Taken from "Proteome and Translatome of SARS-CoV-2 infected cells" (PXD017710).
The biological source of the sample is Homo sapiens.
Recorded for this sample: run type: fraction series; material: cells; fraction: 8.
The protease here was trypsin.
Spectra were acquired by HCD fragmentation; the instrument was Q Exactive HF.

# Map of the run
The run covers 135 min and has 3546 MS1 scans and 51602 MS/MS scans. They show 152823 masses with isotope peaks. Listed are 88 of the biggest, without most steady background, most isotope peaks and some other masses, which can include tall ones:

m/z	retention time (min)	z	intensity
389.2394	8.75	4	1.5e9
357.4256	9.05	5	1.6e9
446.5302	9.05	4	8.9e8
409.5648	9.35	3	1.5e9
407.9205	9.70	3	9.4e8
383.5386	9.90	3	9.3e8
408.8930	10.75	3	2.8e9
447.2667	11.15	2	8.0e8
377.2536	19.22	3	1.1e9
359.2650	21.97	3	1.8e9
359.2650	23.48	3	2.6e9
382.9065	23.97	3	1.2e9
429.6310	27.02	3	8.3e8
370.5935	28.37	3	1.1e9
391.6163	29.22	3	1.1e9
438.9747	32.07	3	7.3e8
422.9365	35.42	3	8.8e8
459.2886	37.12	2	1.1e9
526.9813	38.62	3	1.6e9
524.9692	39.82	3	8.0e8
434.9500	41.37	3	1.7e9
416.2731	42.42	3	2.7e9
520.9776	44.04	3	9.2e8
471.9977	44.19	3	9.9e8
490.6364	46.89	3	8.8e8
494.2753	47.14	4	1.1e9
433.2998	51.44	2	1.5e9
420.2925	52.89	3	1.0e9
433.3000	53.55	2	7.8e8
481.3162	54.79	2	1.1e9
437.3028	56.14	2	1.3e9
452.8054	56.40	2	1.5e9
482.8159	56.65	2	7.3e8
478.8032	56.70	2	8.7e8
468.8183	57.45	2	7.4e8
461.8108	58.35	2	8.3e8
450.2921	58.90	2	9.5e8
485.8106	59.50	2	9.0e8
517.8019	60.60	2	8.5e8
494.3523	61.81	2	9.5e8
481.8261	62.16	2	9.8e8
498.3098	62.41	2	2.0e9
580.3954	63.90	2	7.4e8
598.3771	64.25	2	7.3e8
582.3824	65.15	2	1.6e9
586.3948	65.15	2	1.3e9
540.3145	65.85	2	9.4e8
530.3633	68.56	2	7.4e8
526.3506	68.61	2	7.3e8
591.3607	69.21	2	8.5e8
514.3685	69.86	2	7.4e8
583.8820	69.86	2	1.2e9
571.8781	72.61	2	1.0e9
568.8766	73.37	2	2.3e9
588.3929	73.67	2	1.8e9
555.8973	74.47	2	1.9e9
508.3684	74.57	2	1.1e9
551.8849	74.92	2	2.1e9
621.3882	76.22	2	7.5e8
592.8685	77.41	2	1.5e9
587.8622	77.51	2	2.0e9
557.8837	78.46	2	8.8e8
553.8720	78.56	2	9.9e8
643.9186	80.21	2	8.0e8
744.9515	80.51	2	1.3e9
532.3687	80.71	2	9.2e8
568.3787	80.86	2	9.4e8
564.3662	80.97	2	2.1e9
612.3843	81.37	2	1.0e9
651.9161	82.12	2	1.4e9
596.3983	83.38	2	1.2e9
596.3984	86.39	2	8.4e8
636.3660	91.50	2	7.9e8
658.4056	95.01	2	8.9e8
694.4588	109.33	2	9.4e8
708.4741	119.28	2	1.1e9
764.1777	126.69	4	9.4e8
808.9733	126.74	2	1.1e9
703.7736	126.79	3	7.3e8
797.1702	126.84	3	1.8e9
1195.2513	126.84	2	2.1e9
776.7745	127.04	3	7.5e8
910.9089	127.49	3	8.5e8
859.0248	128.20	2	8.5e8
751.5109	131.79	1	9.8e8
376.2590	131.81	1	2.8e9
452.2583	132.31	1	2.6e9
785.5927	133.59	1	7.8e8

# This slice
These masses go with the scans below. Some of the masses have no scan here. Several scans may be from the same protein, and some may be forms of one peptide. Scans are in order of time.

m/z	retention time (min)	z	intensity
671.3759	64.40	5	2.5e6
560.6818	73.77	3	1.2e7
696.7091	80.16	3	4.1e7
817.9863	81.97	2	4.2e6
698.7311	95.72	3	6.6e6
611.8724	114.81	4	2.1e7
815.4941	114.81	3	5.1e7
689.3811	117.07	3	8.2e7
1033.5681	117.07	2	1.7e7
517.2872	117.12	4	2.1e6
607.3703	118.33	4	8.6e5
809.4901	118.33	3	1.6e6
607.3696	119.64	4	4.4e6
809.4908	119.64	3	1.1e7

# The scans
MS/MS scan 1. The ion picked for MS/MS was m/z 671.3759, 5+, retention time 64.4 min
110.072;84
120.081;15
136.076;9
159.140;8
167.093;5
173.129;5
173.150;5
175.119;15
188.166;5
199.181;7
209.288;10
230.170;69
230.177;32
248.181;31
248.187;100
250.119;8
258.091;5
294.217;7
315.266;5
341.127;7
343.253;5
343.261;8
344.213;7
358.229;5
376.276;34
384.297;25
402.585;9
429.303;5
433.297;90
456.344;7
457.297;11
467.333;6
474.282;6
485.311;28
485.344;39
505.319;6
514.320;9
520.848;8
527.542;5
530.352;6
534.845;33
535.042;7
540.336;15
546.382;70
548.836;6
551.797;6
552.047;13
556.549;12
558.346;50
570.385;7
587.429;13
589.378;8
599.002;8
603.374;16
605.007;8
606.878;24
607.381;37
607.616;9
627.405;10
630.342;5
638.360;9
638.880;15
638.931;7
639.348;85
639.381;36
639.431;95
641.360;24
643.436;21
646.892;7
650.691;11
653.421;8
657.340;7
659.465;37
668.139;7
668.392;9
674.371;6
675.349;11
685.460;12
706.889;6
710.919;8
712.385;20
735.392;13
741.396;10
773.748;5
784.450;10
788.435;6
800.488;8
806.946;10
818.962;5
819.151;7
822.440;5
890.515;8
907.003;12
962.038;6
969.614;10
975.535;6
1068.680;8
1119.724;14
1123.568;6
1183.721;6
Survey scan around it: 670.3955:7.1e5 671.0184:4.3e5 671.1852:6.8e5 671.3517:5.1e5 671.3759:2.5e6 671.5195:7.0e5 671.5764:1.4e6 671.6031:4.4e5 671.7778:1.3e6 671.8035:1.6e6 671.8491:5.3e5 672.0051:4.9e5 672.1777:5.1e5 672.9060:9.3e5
Peak labels: 376.276 y1 +K[TMT6plex], 433.297 y2 +G, 546.382 y3 +I, 659.465 y4 +I, 587.429 b1 +[TMT6plex]-K[TMT6plex], 294.217 b1^2+, 969.614 b5, 485.311 b5^2+, 1068.680 b6 +V, 534.845 b6^2+, 603.374 b7^2+ +H, 402.585 b7^3+, 646.892 b8^2+ +S, 710.919 b9^2+ +Q, 474.282 b9^3+, 784.450 b10^2+ +F, 907.003 b13^2+ +STG, 605.007 b13^3+, 975.535 b14^2+ +H, 650.691 b14^3+, 674.371 b15^3+ +A, 712.385 b16^3+ +N, 741.396 b17^3+ +S, 773.748 b18^3+ +P, 818.962 b11-H2O^2+, 110.072 immonium H, 120.081 immonium F, 230.170 cleaved tag
Ranked matches:
#1 [TMT6plex]-K[TMT6plex]PVGEVHSQFSTGHANSPC[Carbamidomethyl]TIIIGK[TMT6plex] via the M+1 peak (0.98)

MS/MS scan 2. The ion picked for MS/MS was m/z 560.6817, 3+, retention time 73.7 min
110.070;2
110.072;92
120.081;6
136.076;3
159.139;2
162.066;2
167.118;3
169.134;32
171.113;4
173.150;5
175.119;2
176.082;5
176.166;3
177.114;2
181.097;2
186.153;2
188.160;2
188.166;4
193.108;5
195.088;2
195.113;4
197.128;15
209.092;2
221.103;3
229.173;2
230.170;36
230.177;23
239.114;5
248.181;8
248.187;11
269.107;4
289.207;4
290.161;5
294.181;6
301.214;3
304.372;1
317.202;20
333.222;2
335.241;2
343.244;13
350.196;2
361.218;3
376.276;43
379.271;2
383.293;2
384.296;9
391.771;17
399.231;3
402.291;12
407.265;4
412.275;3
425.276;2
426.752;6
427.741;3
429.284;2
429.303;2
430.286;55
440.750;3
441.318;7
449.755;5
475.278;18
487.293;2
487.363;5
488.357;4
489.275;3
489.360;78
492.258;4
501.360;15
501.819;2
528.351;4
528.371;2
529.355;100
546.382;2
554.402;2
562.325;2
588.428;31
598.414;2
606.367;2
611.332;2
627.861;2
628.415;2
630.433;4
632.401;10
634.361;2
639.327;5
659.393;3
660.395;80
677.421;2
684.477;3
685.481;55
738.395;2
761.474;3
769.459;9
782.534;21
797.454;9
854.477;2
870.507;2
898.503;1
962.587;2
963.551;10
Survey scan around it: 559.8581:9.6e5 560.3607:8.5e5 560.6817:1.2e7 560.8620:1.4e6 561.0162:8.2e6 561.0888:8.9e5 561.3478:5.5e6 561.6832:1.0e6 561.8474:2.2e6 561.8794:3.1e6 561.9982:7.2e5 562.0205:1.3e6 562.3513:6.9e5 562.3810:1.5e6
Peak labels: 376.276 y1 +K[TMT6plex], 489.360 y2 +L, 588.428 y3 +V, 685.481 y4 +P, 343.244 y4^2+, 782.534 y5 +P, 391.771 y5^2+, 317.202 b1 +[TMT6plex]-S, 430.286 b2 +L, 529.355 b3 +V, 660.395 b4 +M, 797.454 b5 +H, 399.231 b5^2+, 898.503 b6 +T, 449.755 b6^2+, 501.819 y7-H2O^2+, 412.275 b2-H2O, 440.750 b6-H2O^2+, 489.275 b7-H2O^2+, 289.207 a1, 402.291 a2, 501.360 a3, 632.401 a4, 769.459 a5, 870.507 a6, 167.118 internal PP-CO, 169.134 internal PV-CO, 195.113 internal PP, 197.128 internal PV, 221.103 internal HT-H2O, 239.114 internal HT, 269.107 internal MH, 294.181 internal PPV, 407.265 internal PPVL, 110.072 immonium H, 230.170 cleaved tag
Ranked matches:
#1 [TMT6plex]-SLVMHTPPVLK[TMT6plex] (0.99)

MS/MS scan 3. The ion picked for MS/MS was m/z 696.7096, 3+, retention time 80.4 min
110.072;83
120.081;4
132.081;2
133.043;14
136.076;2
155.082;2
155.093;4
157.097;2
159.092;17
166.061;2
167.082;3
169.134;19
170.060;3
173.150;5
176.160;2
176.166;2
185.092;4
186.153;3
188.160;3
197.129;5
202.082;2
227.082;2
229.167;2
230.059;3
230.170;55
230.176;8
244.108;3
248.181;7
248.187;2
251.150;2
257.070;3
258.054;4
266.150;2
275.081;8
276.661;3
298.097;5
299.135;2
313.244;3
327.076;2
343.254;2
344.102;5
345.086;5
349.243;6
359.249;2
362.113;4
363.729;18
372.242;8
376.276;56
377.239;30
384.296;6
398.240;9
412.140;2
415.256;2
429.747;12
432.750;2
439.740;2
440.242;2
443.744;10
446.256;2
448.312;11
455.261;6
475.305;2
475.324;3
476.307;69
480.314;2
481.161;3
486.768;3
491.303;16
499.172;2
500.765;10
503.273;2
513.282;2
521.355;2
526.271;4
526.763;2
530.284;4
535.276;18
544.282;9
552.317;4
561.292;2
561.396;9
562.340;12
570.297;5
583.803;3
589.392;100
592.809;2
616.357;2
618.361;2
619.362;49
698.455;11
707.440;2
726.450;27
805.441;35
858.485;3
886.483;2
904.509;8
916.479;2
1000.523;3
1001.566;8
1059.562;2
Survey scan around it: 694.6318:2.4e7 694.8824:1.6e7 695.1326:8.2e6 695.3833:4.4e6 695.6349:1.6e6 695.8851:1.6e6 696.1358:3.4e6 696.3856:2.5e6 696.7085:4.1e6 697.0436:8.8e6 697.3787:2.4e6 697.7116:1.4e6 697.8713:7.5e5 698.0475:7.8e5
Peak labels: 376.276 y1 +K[TMT6plex], 491.303 y2 +D, 562.340 y3 +A, 619.362 y4 +G, 805.441 y5 +W, 904.509 y6 +V, 1001.566 y7 +P, 377.239 b1 +[TMT6plex]-F, 476.307 b2 +V, 589.392 b3 +I, 726.450 b4 +H, 363.729 b4^2+, 886.483 b5 +C[Carbamidomethyl], 443.744 b5^2+, 1000.523 b6 +N, 500.765 b6^2+, 544.282 b7^2+ +S, 592.809 b8^2+ +P, 359.249 y1-NH3, 535.276 b7-H2O^2+, 583.803 b8-H2O^2+, 349.243 a1, 448.312 a2, 561.396 a3, 698.455 a4, 858.485 a5, 157.097 internal SP-CO, 167.082 internal SP-H2O, 169.134 internal PV-CO, 185.092 internal SP, 197.129 internal PV, 202.082 internal NS, 244.108 internal WG, 251.150 internal IH, 275.081 internal C[Carbamidomethyl]N, 298.097 internal HC[Carbamidomethyl], 299.135 internal NSP, 344.102 internal C[Carbamidomethyl]NS-H2O, 362.113 internal C[Carbamidomethyl]NS, 412.140 internal HC[Carbamidomethyl]N, 499.172 internal HC[Carbamidomethyl]NS, 110.072 immonium H, 120.081 immonium F, 133.043 immonium C(cam), 159.092 immonium W, 230.170 cleaved tag
Ranked matches:
#1 [TMT6plex]-FVIHC[Carbamidomethyl]NSPVWGADK[TMT6plex] (0.99)

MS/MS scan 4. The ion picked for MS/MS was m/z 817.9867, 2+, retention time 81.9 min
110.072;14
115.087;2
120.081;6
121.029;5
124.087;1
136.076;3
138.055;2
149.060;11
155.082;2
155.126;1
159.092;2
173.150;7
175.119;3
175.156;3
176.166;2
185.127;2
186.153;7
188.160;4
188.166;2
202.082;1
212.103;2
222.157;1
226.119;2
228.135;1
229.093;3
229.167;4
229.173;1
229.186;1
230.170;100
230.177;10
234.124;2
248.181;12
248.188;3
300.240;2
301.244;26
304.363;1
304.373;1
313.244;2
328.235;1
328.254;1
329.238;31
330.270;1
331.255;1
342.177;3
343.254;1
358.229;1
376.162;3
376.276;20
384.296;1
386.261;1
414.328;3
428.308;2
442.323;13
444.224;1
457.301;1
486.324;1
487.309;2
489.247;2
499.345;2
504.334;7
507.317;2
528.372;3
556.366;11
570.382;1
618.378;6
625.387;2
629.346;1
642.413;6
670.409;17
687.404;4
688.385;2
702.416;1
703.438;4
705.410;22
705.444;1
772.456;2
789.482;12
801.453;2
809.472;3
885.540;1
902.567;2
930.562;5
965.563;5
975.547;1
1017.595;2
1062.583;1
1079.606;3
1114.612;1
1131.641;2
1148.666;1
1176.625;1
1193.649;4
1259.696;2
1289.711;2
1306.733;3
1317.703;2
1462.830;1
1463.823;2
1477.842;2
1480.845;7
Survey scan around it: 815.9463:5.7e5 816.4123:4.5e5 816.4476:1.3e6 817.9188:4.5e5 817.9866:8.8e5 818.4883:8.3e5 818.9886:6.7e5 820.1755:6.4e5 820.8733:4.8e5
Peak labels: 376.276 y1 +K[TMT6plex], 504.334 y2 +Q, 618.378 y3 +N, 705.410 y4 +S, 965.563 y6 +FI, 1079.606 y7 +N, 1193.649 y8 +N, 1306.733 y9 +L, 329.238 b1 +[TMT6plex]-V, 442.323 b2 +L, 556.366 b3 +N, 670.409 b4 +N, 930.562 b6 +FI, 1017.595 b7 +S, 1131.641 b8 +N, 1259.696 b9 +Q, 486.324 y2-H2O, 487.309 y2-NH3, 687.404 y4-H2O, 688.385 y4-NH3, 1062.583 y7-NH3, 1176.625 y8-NH3, 1289.711 y9-NH3, 1114.612 b8-NH3, 301.244 a1, 414.328 a2, 528.372 a3, 642.413 a4, 902.567 a6, 809.472 prec-NH3^2+, 202.082 internal SN, 228.135 internal LN, 229.093 internal NN, 342.177 internal LNN, 376.162 internal NNF, 489.247 internal LNNF, 120.081 immonium F, 230.170 cleaved tag
Ranked matches:
#1 [TMT6plex]-VLNNFISNQK[TMT6plex] (0.99)

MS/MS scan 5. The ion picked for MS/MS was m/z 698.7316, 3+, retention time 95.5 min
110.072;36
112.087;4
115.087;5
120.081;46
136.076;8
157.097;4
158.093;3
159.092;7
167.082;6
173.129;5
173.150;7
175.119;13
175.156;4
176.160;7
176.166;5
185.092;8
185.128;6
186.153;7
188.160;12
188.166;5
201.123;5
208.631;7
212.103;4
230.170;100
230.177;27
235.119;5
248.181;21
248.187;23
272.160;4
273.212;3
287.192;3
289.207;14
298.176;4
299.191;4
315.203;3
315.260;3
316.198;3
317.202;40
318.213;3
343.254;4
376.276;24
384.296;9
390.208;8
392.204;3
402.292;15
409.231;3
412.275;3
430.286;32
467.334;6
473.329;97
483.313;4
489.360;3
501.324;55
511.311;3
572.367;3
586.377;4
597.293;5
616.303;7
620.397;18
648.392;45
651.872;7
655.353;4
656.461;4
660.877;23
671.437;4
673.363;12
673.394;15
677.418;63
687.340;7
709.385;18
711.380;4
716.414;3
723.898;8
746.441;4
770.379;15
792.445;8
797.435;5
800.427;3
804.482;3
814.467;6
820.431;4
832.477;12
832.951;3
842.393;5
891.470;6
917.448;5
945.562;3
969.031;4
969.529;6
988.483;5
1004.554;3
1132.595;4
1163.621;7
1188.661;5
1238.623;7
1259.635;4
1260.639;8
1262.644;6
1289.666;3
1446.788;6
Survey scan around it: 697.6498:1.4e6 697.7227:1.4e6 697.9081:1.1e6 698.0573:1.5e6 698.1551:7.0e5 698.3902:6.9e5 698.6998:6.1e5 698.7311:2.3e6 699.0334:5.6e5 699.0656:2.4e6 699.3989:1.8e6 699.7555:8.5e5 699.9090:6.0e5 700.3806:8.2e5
Peak labels: 376.276 y1 +K[TMT6plex], 473.329 y2 +P, 620.397 y3 +F, 677.418 y4 +G, 792.445 y5 +N[Deamidated], 1446.788 y12, 723.898 y12^2+, 797.435 y13^2+ +F, 832.951 y14^2+ +A, 317.202 b1 +[TMT6plex]-S, 430.286 b2 +I, 501.324 b3 +A, 648.392 b4 +F, 832.477 b6 +PS, 945.562 b7 +I, 651.872 b11^2+, 709.385 b12^2+ +N[Deamidated], 1132.595 y9-NH3, 412.275 b2-H2O, 483.313 b3-H2O, 814.467 b6-H2O, 289.207 a1, 402.292 a2, 804.482 a6, 157.097 internal PS-CO, 167.082 internal PS-H2O, 173.129 internal SI-CO, 185.092 internal PS, 185.128 internal IA, 201.123 internal SI, 298.176 internal PSI, 112.087 immonium R-NH3, 120.081 immonium F, 230.170 cleaved tag
Ranked matches:
#1 [TMT6plex]-SIAFPSIGSGRN[Deamidated]GFPK[TMT6plex] (0.99)

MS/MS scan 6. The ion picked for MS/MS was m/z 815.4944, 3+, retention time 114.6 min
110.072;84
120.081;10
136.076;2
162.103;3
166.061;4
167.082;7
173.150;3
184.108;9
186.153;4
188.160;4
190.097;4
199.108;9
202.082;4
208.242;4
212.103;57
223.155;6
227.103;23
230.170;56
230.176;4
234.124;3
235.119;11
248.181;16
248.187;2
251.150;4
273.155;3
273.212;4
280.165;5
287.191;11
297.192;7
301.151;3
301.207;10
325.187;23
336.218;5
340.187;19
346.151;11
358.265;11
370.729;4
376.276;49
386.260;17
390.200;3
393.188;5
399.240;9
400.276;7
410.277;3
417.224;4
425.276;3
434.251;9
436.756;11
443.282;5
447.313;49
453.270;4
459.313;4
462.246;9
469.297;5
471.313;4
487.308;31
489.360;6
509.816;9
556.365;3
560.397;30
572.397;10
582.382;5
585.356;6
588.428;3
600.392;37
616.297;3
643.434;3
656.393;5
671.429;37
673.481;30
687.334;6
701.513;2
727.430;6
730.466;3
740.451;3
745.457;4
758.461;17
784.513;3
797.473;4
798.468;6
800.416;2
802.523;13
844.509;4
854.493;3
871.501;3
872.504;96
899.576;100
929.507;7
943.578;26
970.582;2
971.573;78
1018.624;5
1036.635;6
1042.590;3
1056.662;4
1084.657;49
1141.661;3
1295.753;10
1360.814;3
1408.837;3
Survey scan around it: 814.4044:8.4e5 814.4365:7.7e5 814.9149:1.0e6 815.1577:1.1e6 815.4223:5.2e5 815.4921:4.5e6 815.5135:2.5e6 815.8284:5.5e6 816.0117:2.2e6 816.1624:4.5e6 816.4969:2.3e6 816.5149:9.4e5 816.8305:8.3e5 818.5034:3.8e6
Peak labels: 376.276 y1 +K[TMT6plex], 447.313 y2 +A, 560.397 y3 +L, 673.481 y4 +L, 802.523 y5 +E, 899.576 y6 +P, 1036.635 y7 +H, 1360.814 y10 +PNI, 287.191 b1 +[TMT6plex]-G, 386.260 b2 +V, 487.308 b3 +T, 600.392 b4 +I, 671.429 b5 +A, 758.461 b6 +S, 872.504 b8 +GG, 971.573 b9 +V, 1084.657 b10 +L, 1295.753 b12 +PN, 1408.837 b13 +I, 784.513 y5-H2O, 1018.624 y7-H2O, 509.816 y7-H2O^2+, 970.582 y17-H2O^2+, 469.297 b3-H2O, 582.382 b4-H2O, 740.451 b6-H2O, 797.473 b7-H2O, 854.493 b8-H2O, 358.265 a2, 459.313 a3, 572.397 a4, 643.434 a5, 730.466 a6, 844.509 a8, 943.578 a9, 1056.662 a10, 184.108 internal PN-CO, 199.108 internal PE-CO, 202.082 internal SGG, 212.103 internal PN, 223.155 internal IH-CO, 227.103 internal PE, 235.119 internal HP, 251.150 internal IH, 301.151 internal SGGV, 325.187 internal LPN, 340.187 internal PEL, 453.270 internal PELL, 462.246 internal PNIH, 110.072 immonium H, 230.170 cleaved tag
Ranked matches:
#1 [TMT6plex]-GVTIASGGVLPNIHPELLAK[TMT6plex] (0.99)

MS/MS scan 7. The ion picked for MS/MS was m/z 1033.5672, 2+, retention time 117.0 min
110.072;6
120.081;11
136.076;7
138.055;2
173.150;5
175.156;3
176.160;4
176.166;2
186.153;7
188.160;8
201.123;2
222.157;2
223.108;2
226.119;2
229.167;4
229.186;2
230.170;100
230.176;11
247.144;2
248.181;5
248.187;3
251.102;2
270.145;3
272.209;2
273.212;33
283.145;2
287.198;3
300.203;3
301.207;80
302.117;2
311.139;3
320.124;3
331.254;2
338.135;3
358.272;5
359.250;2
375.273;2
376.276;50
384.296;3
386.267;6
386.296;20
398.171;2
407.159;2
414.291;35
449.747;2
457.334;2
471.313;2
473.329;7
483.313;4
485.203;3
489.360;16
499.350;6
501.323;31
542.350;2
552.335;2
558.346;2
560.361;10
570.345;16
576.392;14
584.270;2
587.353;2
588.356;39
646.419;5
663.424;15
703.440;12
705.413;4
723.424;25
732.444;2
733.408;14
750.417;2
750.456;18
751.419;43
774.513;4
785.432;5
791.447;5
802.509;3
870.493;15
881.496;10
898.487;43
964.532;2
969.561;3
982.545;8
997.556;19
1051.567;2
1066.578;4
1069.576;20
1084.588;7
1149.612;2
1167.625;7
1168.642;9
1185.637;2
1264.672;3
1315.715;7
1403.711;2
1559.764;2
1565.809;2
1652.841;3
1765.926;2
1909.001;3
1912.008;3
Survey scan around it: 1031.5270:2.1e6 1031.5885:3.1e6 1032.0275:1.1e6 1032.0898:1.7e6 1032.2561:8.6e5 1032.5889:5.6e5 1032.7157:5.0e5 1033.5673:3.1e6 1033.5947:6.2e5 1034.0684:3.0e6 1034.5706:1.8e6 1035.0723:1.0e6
Peak labels: 376.276 y1 +K[TMT6plex], 489.360 y2 +I, 576.392 y3 +S, 663.424 y4 +S, 750.456 y5 +S, 881.496 y6 +M, 982.545 y7 +T, 1069.576 y8 +S, 1168.642 y9 +V, 1315.715 y10 +F, 1565.809 y12 +SY, 1652.841 y13 +S, 1765.926 y14 +I, 301.207 b1 +[TMT6plex]-A, 414.291 b2 +I, 501.323 b3 +S, 588.356 b4 +S, 751.419 b5 +Y, 898.487 b6 +F, 997.556 b7 +V, 1084.588 b8 +S, 1185.637 b9 +T, 1403.711 b11 +MS, 359.250 y1-NH3, 732.444 y5-H2O, 964.532 y7-H2O, 1051.567 y8-H2O, 483.313 b3-H2O, 570.345 b4-H2O, 733.408 b5-H2O, 1066.578 b8-H2O, 1167.625 b9-H2O, 1559.764 b13-H2O, 273.212 a1, 386.296 a2, 473.329 a3, 560.361 a4, 723.424 a5, 870.493 a6, 969.561 a7, 201.123 internal IS, 223.108 internal SY-CO, 247.144 internal FV, 251.102 internal SY, 283.145 internal YF-CO, 311.139 internal YF, 320.124 internal SSY-H2O, 338.135 internal SSY, 398.171 internal SYF, 407.159 internal STMS, 485.203 internal SSYF, 120.081 immonium F, 136.076 immonium Y, 230.170 cleaved tag
Ranked matches:
#1 [TMT6plex]-AISSYFVSTMSSSIK[TMT6plex] (0.99)

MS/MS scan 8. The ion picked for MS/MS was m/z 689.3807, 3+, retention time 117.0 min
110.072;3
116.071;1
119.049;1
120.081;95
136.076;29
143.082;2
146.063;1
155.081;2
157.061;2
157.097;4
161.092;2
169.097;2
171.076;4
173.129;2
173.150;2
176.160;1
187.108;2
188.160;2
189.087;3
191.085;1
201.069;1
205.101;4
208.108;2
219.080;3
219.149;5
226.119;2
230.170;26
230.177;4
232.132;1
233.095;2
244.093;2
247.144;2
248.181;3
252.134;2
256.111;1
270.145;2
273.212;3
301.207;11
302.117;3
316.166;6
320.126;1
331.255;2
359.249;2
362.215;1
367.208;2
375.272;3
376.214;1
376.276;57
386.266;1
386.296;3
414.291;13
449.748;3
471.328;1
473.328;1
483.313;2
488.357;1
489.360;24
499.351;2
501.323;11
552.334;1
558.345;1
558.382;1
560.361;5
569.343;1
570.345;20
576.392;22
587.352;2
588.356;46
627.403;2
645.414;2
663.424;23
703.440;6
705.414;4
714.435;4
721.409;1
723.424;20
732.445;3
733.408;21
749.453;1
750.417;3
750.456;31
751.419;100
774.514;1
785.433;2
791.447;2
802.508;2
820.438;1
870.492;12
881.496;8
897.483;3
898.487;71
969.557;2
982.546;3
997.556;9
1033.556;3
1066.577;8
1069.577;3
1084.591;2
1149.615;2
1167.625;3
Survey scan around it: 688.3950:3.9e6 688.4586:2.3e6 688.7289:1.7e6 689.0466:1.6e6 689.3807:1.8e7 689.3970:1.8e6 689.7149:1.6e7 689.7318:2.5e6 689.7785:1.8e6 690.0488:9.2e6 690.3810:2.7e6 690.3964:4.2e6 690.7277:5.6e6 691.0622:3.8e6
The same neutral mass as scan 7, in a different charge state and at about the same time. The peaks in common include scan 7's y1, y2, y3, y4, y5, y6, y7 and y8.
Peak labels: 376.276 y1 +K[TMT6plex], 489.360 y2 +I, 576.392 y3 +S, 663.424 y4 +S, 750.456 y5 +S, 881.496 y6 +M, 982.546 y7 +T, 1069.577 y8 +S, 301.207 b1 +[TMT6plex]-A, 414.291 b2 +I, 501.323 b3 +S, 588.356 b4 +S, 751.419 b5 +Y, 898.487 b6 +F, 997.556 b7 +V, 1084.591 b8 +S, 359.249 y1-NH3, 558.382 y3-H2O, 645.414 y4-H2O, 732.445 y5-H2O, 483.313 b3-H2O, 570.345 b4-H2O, 733.408 b5-H2O, 1066.577 b8-H2O, 1167.625 b9-H2O, 273.212 a1, 386.296 a2, 473.328 a3, 560.361 a4, 723.424 a5, 870.492 a6, 969.557 a7, 161.092 internal ST-CO, 169.097 internal VS-H2O, 171.076 internal ST-H2O, 187.108 internal VS, 189.087 internal ST, 191.085 internal MS-CO, 201.069 internal MS-H2O, 205.101 internal TM-CO, 219.080 internal MS, 219.149 internal FV-CO, 233.095 internal TM, 247.144 internal FV, 302.117 internal STM-H2O, 320.126 internal STM, 120.081 immonium F, 136.076 immonium Y, 230.170 cleaved tag
Ranked matches:
#1 [TMT6plex]-AISSYFVSTMSSSIK[TMT6plex] (0.99)

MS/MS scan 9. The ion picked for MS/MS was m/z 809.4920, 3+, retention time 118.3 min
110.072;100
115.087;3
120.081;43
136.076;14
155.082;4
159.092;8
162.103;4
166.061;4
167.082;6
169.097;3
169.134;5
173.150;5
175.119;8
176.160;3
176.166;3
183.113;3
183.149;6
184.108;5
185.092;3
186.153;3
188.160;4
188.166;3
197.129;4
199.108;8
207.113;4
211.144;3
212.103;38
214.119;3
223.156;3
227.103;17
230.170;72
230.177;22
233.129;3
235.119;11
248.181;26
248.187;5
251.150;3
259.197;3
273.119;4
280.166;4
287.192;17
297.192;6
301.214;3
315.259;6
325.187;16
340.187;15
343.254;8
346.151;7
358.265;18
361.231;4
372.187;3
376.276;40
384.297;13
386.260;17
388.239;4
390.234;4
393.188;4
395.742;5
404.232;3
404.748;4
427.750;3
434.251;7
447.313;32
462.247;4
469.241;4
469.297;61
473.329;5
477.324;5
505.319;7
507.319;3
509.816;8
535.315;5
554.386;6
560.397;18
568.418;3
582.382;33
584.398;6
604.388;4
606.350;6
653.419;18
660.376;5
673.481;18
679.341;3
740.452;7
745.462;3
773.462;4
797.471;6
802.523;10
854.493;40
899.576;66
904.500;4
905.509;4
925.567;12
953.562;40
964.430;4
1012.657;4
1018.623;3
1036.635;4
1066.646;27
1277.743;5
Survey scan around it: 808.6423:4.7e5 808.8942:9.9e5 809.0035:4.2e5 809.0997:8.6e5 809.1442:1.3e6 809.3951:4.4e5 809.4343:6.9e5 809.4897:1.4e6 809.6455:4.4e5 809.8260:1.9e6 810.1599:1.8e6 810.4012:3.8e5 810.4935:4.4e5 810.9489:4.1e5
Compared with scan 6, the neutral mass is about 18.01 Da lighter. The peaks in common include that scan's b2, y1, y2, y3, y4, y5, y6 and y7. Moved by the same mass: that scan's b3 to 469.297, b4 to 582.382, b5 to 653.419, b6 to 740.452, b8 to 854.493.
Peak labels: 376.276 y1 +K[TMT6plex], 447.313 y2 +A, 560.397 y3 +L, 673.481 y4 +L, 802.523 y5 +E, 899.576 y6 +P, 1036.635 y7 +H, 287.192 b1 +[TMT6plex]-G, 386.260 b2 +V, 469.297 b3 +T[Dehydrated], 582.382 b4 +I, 653.419 b5 +A, 740.452 b6 +S, 797.471 b7 +G, 854.493 b8 +G, 953.562 b9 +V, 1066.646 b10 +L, 1277.743 b12 +PN, 1018.623 y7-H2O, 509.816 y7-H2O^2+, 259.197 a1, 358.265 a2, 554.386 a4, 925.567 a9, 169.134 internal T[Dehydrated]I-CO, 183.113 internal VT[Dehydrated], 183.149 internal LP-CO, 184.108 internal PN-CO, 197.129 internal T[Dehydrated]I, 199.108 internal PE-CO, 211.144 internal LP, 212.103 internal PN, 214.119 internal GGV, 223.156 internal IH-CO, 227.103 internal PE, 235.119 internal HP, 251.150 internal IH, 273.119 internal ASGG, 325.187 internal LPN, 340.187 internal PEL, 462.247 internal PNIH, 110.072 immonium H, 230.170 cleaved tag
Ranked matches:
#1 [TMT6plex]-GVT[Dehydrated]IASGGVLPNIHPELLAK[TMT6plex] (0.90)

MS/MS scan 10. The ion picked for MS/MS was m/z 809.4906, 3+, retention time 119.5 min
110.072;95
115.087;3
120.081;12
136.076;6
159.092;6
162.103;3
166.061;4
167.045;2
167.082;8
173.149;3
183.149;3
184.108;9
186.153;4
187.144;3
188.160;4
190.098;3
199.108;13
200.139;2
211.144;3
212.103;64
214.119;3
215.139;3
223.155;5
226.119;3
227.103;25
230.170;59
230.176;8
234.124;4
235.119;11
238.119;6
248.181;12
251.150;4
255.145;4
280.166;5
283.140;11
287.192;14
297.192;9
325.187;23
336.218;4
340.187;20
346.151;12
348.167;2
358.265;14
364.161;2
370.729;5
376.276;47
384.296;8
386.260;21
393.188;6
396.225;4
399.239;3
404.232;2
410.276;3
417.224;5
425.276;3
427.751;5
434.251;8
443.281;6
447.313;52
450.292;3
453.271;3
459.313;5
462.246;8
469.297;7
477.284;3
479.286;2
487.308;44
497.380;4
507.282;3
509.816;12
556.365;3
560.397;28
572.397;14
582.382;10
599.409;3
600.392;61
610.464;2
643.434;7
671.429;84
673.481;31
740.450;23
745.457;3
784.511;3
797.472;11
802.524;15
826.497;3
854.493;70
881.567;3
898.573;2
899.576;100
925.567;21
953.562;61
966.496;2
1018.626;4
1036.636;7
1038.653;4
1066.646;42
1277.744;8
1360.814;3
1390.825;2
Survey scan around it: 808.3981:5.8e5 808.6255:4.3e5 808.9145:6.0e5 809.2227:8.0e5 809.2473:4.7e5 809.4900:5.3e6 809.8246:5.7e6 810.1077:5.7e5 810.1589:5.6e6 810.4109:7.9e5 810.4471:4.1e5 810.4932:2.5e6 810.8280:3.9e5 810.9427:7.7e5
The same precursor as scan 9. A modification may sit on another residue here, which would move the fragments between the two sites. The peaks in common include that scan's b12, y1, y2, y3, y4, y5, y6 and y7.
Peak labels: 376.276 y1 +K[TMT6plex], 447.313 y2 +A, 560.397 y3 +L, 673.481 y4 +L, 802.524 y5 +E, 899.576 y6 +P, 450.292 y6^2+, 1036.636 y7 +H, 1360.814 y10 +PNI, 287.192 b1 +[TMT6plex]-G, 386.260 b2 +V, 487.308 b3 +T, 600.392 b4 +I, 671.429 b5 +A, 740.450 b6 +S[Dehydrated], 797.472 b7 +G, 854.493 b8 +G, 953.562 b9 +V, 1066.646 b10 +L, 1277.744 b12 +PN, 1390.825 b13 +I, 784.511 y5-H2O, 881.567 y6-H2O, 1018.626 y7-H2O, 509.816 y7-H2O^2+, 469.297 b3-H2O, 582.382 b4-H2O, 358.265 a2, 459.313 a3, 572.397 a4, 643.434 a5, 826.497 a8, 925.567 a9, 1038.653 a10, 183.149 internal LP-CO, 184.108 internal PN-CO, 187.144 internal TI-CO, 199.108 internal PE-CO, 211.144 internal LP, 212.103 internal PN, 214.119 internal GGV, 215.139 internal TI, 223.155 internal IH-CO, 227.103 internal PE, 235.119 internal HP, 251.150 internal IH, 283.140 internal S[Dehydrated]GGV, 325.187 internal LPN, 340.187 internal PEL, 346.151 internal HPE-H2O, 364.161 internal HPE, 453.271 internal PELL, 462.246 internal PNIH, 110.072 immonium H, 230.170 cleaved tag
Ranked matches:
#1 [TMT6plex]-GVTIAS[Dehydrated]GGVLPNIHPELLAK[TMT6plex] (0.90)

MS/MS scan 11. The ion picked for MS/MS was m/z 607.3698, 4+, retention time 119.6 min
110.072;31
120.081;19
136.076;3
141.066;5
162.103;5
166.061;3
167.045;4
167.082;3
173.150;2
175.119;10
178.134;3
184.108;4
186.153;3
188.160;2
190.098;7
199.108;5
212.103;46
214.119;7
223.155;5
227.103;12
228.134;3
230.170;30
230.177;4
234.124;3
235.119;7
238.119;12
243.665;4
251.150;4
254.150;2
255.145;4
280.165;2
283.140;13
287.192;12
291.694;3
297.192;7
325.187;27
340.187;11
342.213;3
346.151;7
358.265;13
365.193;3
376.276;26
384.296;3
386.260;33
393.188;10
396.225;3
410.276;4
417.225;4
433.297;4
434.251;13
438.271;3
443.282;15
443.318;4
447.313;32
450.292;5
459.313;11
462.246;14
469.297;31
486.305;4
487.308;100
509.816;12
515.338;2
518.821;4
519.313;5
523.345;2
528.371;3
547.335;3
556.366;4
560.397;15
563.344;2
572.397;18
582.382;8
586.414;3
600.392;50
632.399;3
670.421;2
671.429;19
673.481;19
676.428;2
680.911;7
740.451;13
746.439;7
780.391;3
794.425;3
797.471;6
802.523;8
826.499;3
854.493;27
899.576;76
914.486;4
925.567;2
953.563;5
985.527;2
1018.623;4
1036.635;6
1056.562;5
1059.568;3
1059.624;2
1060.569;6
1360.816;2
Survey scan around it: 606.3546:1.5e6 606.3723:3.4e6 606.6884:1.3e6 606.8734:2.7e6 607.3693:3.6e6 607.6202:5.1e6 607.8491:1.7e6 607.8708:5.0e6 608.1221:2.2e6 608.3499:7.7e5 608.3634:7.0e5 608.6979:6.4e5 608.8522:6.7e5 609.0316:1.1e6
Peak labels: no assignments
Ranked matches: unassigned

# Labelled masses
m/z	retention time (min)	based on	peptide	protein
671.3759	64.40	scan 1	[TMT6plex]-K[TMT6plex]PVGEVHSQFSTGHANSPC[Carbamidomethyl]TIIIGK[TMT6plex] via the M+1 peak	MKI67
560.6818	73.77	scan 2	[TMT6plex]-SLVMHTPPVLK[TMT6plex]	MKI67
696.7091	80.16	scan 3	[TMT6plex]-FVIHC[Carbamidomethyl]NSPVWGADK[TMT6plex]	MACROH2A1
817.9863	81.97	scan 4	[TMT6plex]-VLNNFISNQK[TMT6plex]	MKI67
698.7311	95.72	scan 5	[TMT6plex]-SIAFPSIGSGRN[Deamidated]GFPK[TMT6plex]	MACROH2A1
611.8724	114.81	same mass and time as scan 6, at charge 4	[TMT6plex]-GVTIASGGVLPNIHPELLAK[TMT6plex]	MACROH2A1
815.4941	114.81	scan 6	[TMT6plex]-GVTIASGGVLPNIHPELLAK[TMT6plex]	MACROH2A1
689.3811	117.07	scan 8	[TMT6plex]-AISSYFVSTMSSSIK[TMT6plex]	MACROH2A1
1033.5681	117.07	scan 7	[TMT6plex]-AISSYFVSTMSSSIK[TMT6plex]	MACROH2A1
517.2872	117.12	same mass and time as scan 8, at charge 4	[TMT6plex]-AISSYFVSTMSSSIK[TMT6plex]	MACROH2A1
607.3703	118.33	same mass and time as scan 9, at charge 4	[TMT6plex]-GVT[Dehydrated]IASGGVLPNIHPELLAK[TMT6plex]	MACROH2A1
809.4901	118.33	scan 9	[TMT6plex]-GVT[Dehydrated]IASGGVLPNIHPELLAK[TMT6plex]	MACROH2A1
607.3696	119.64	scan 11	not assigned	-
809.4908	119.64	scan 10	[TMT6plex]-GVTIAS[Dehydrated]GGVLPNIHPELLAK[TMT6plex]	MACROH2A1

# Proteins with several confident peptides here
- Scans 1, 2 and 4: 3 peptides of Proliferation marker protein Ki-67 (MKI67, P46013). These scans cover residues 538-548, 697-721 and 736-745 of its 3256 residues.
- Scans 3, 5, 6, 7, 8, 9 and 10: 4 peptides of Core histone macro-H2A.1 (MACROH2A1, O75367). These scans cover residues 97-116, 269-282, 305-320 and 330-344 of its 369 residues.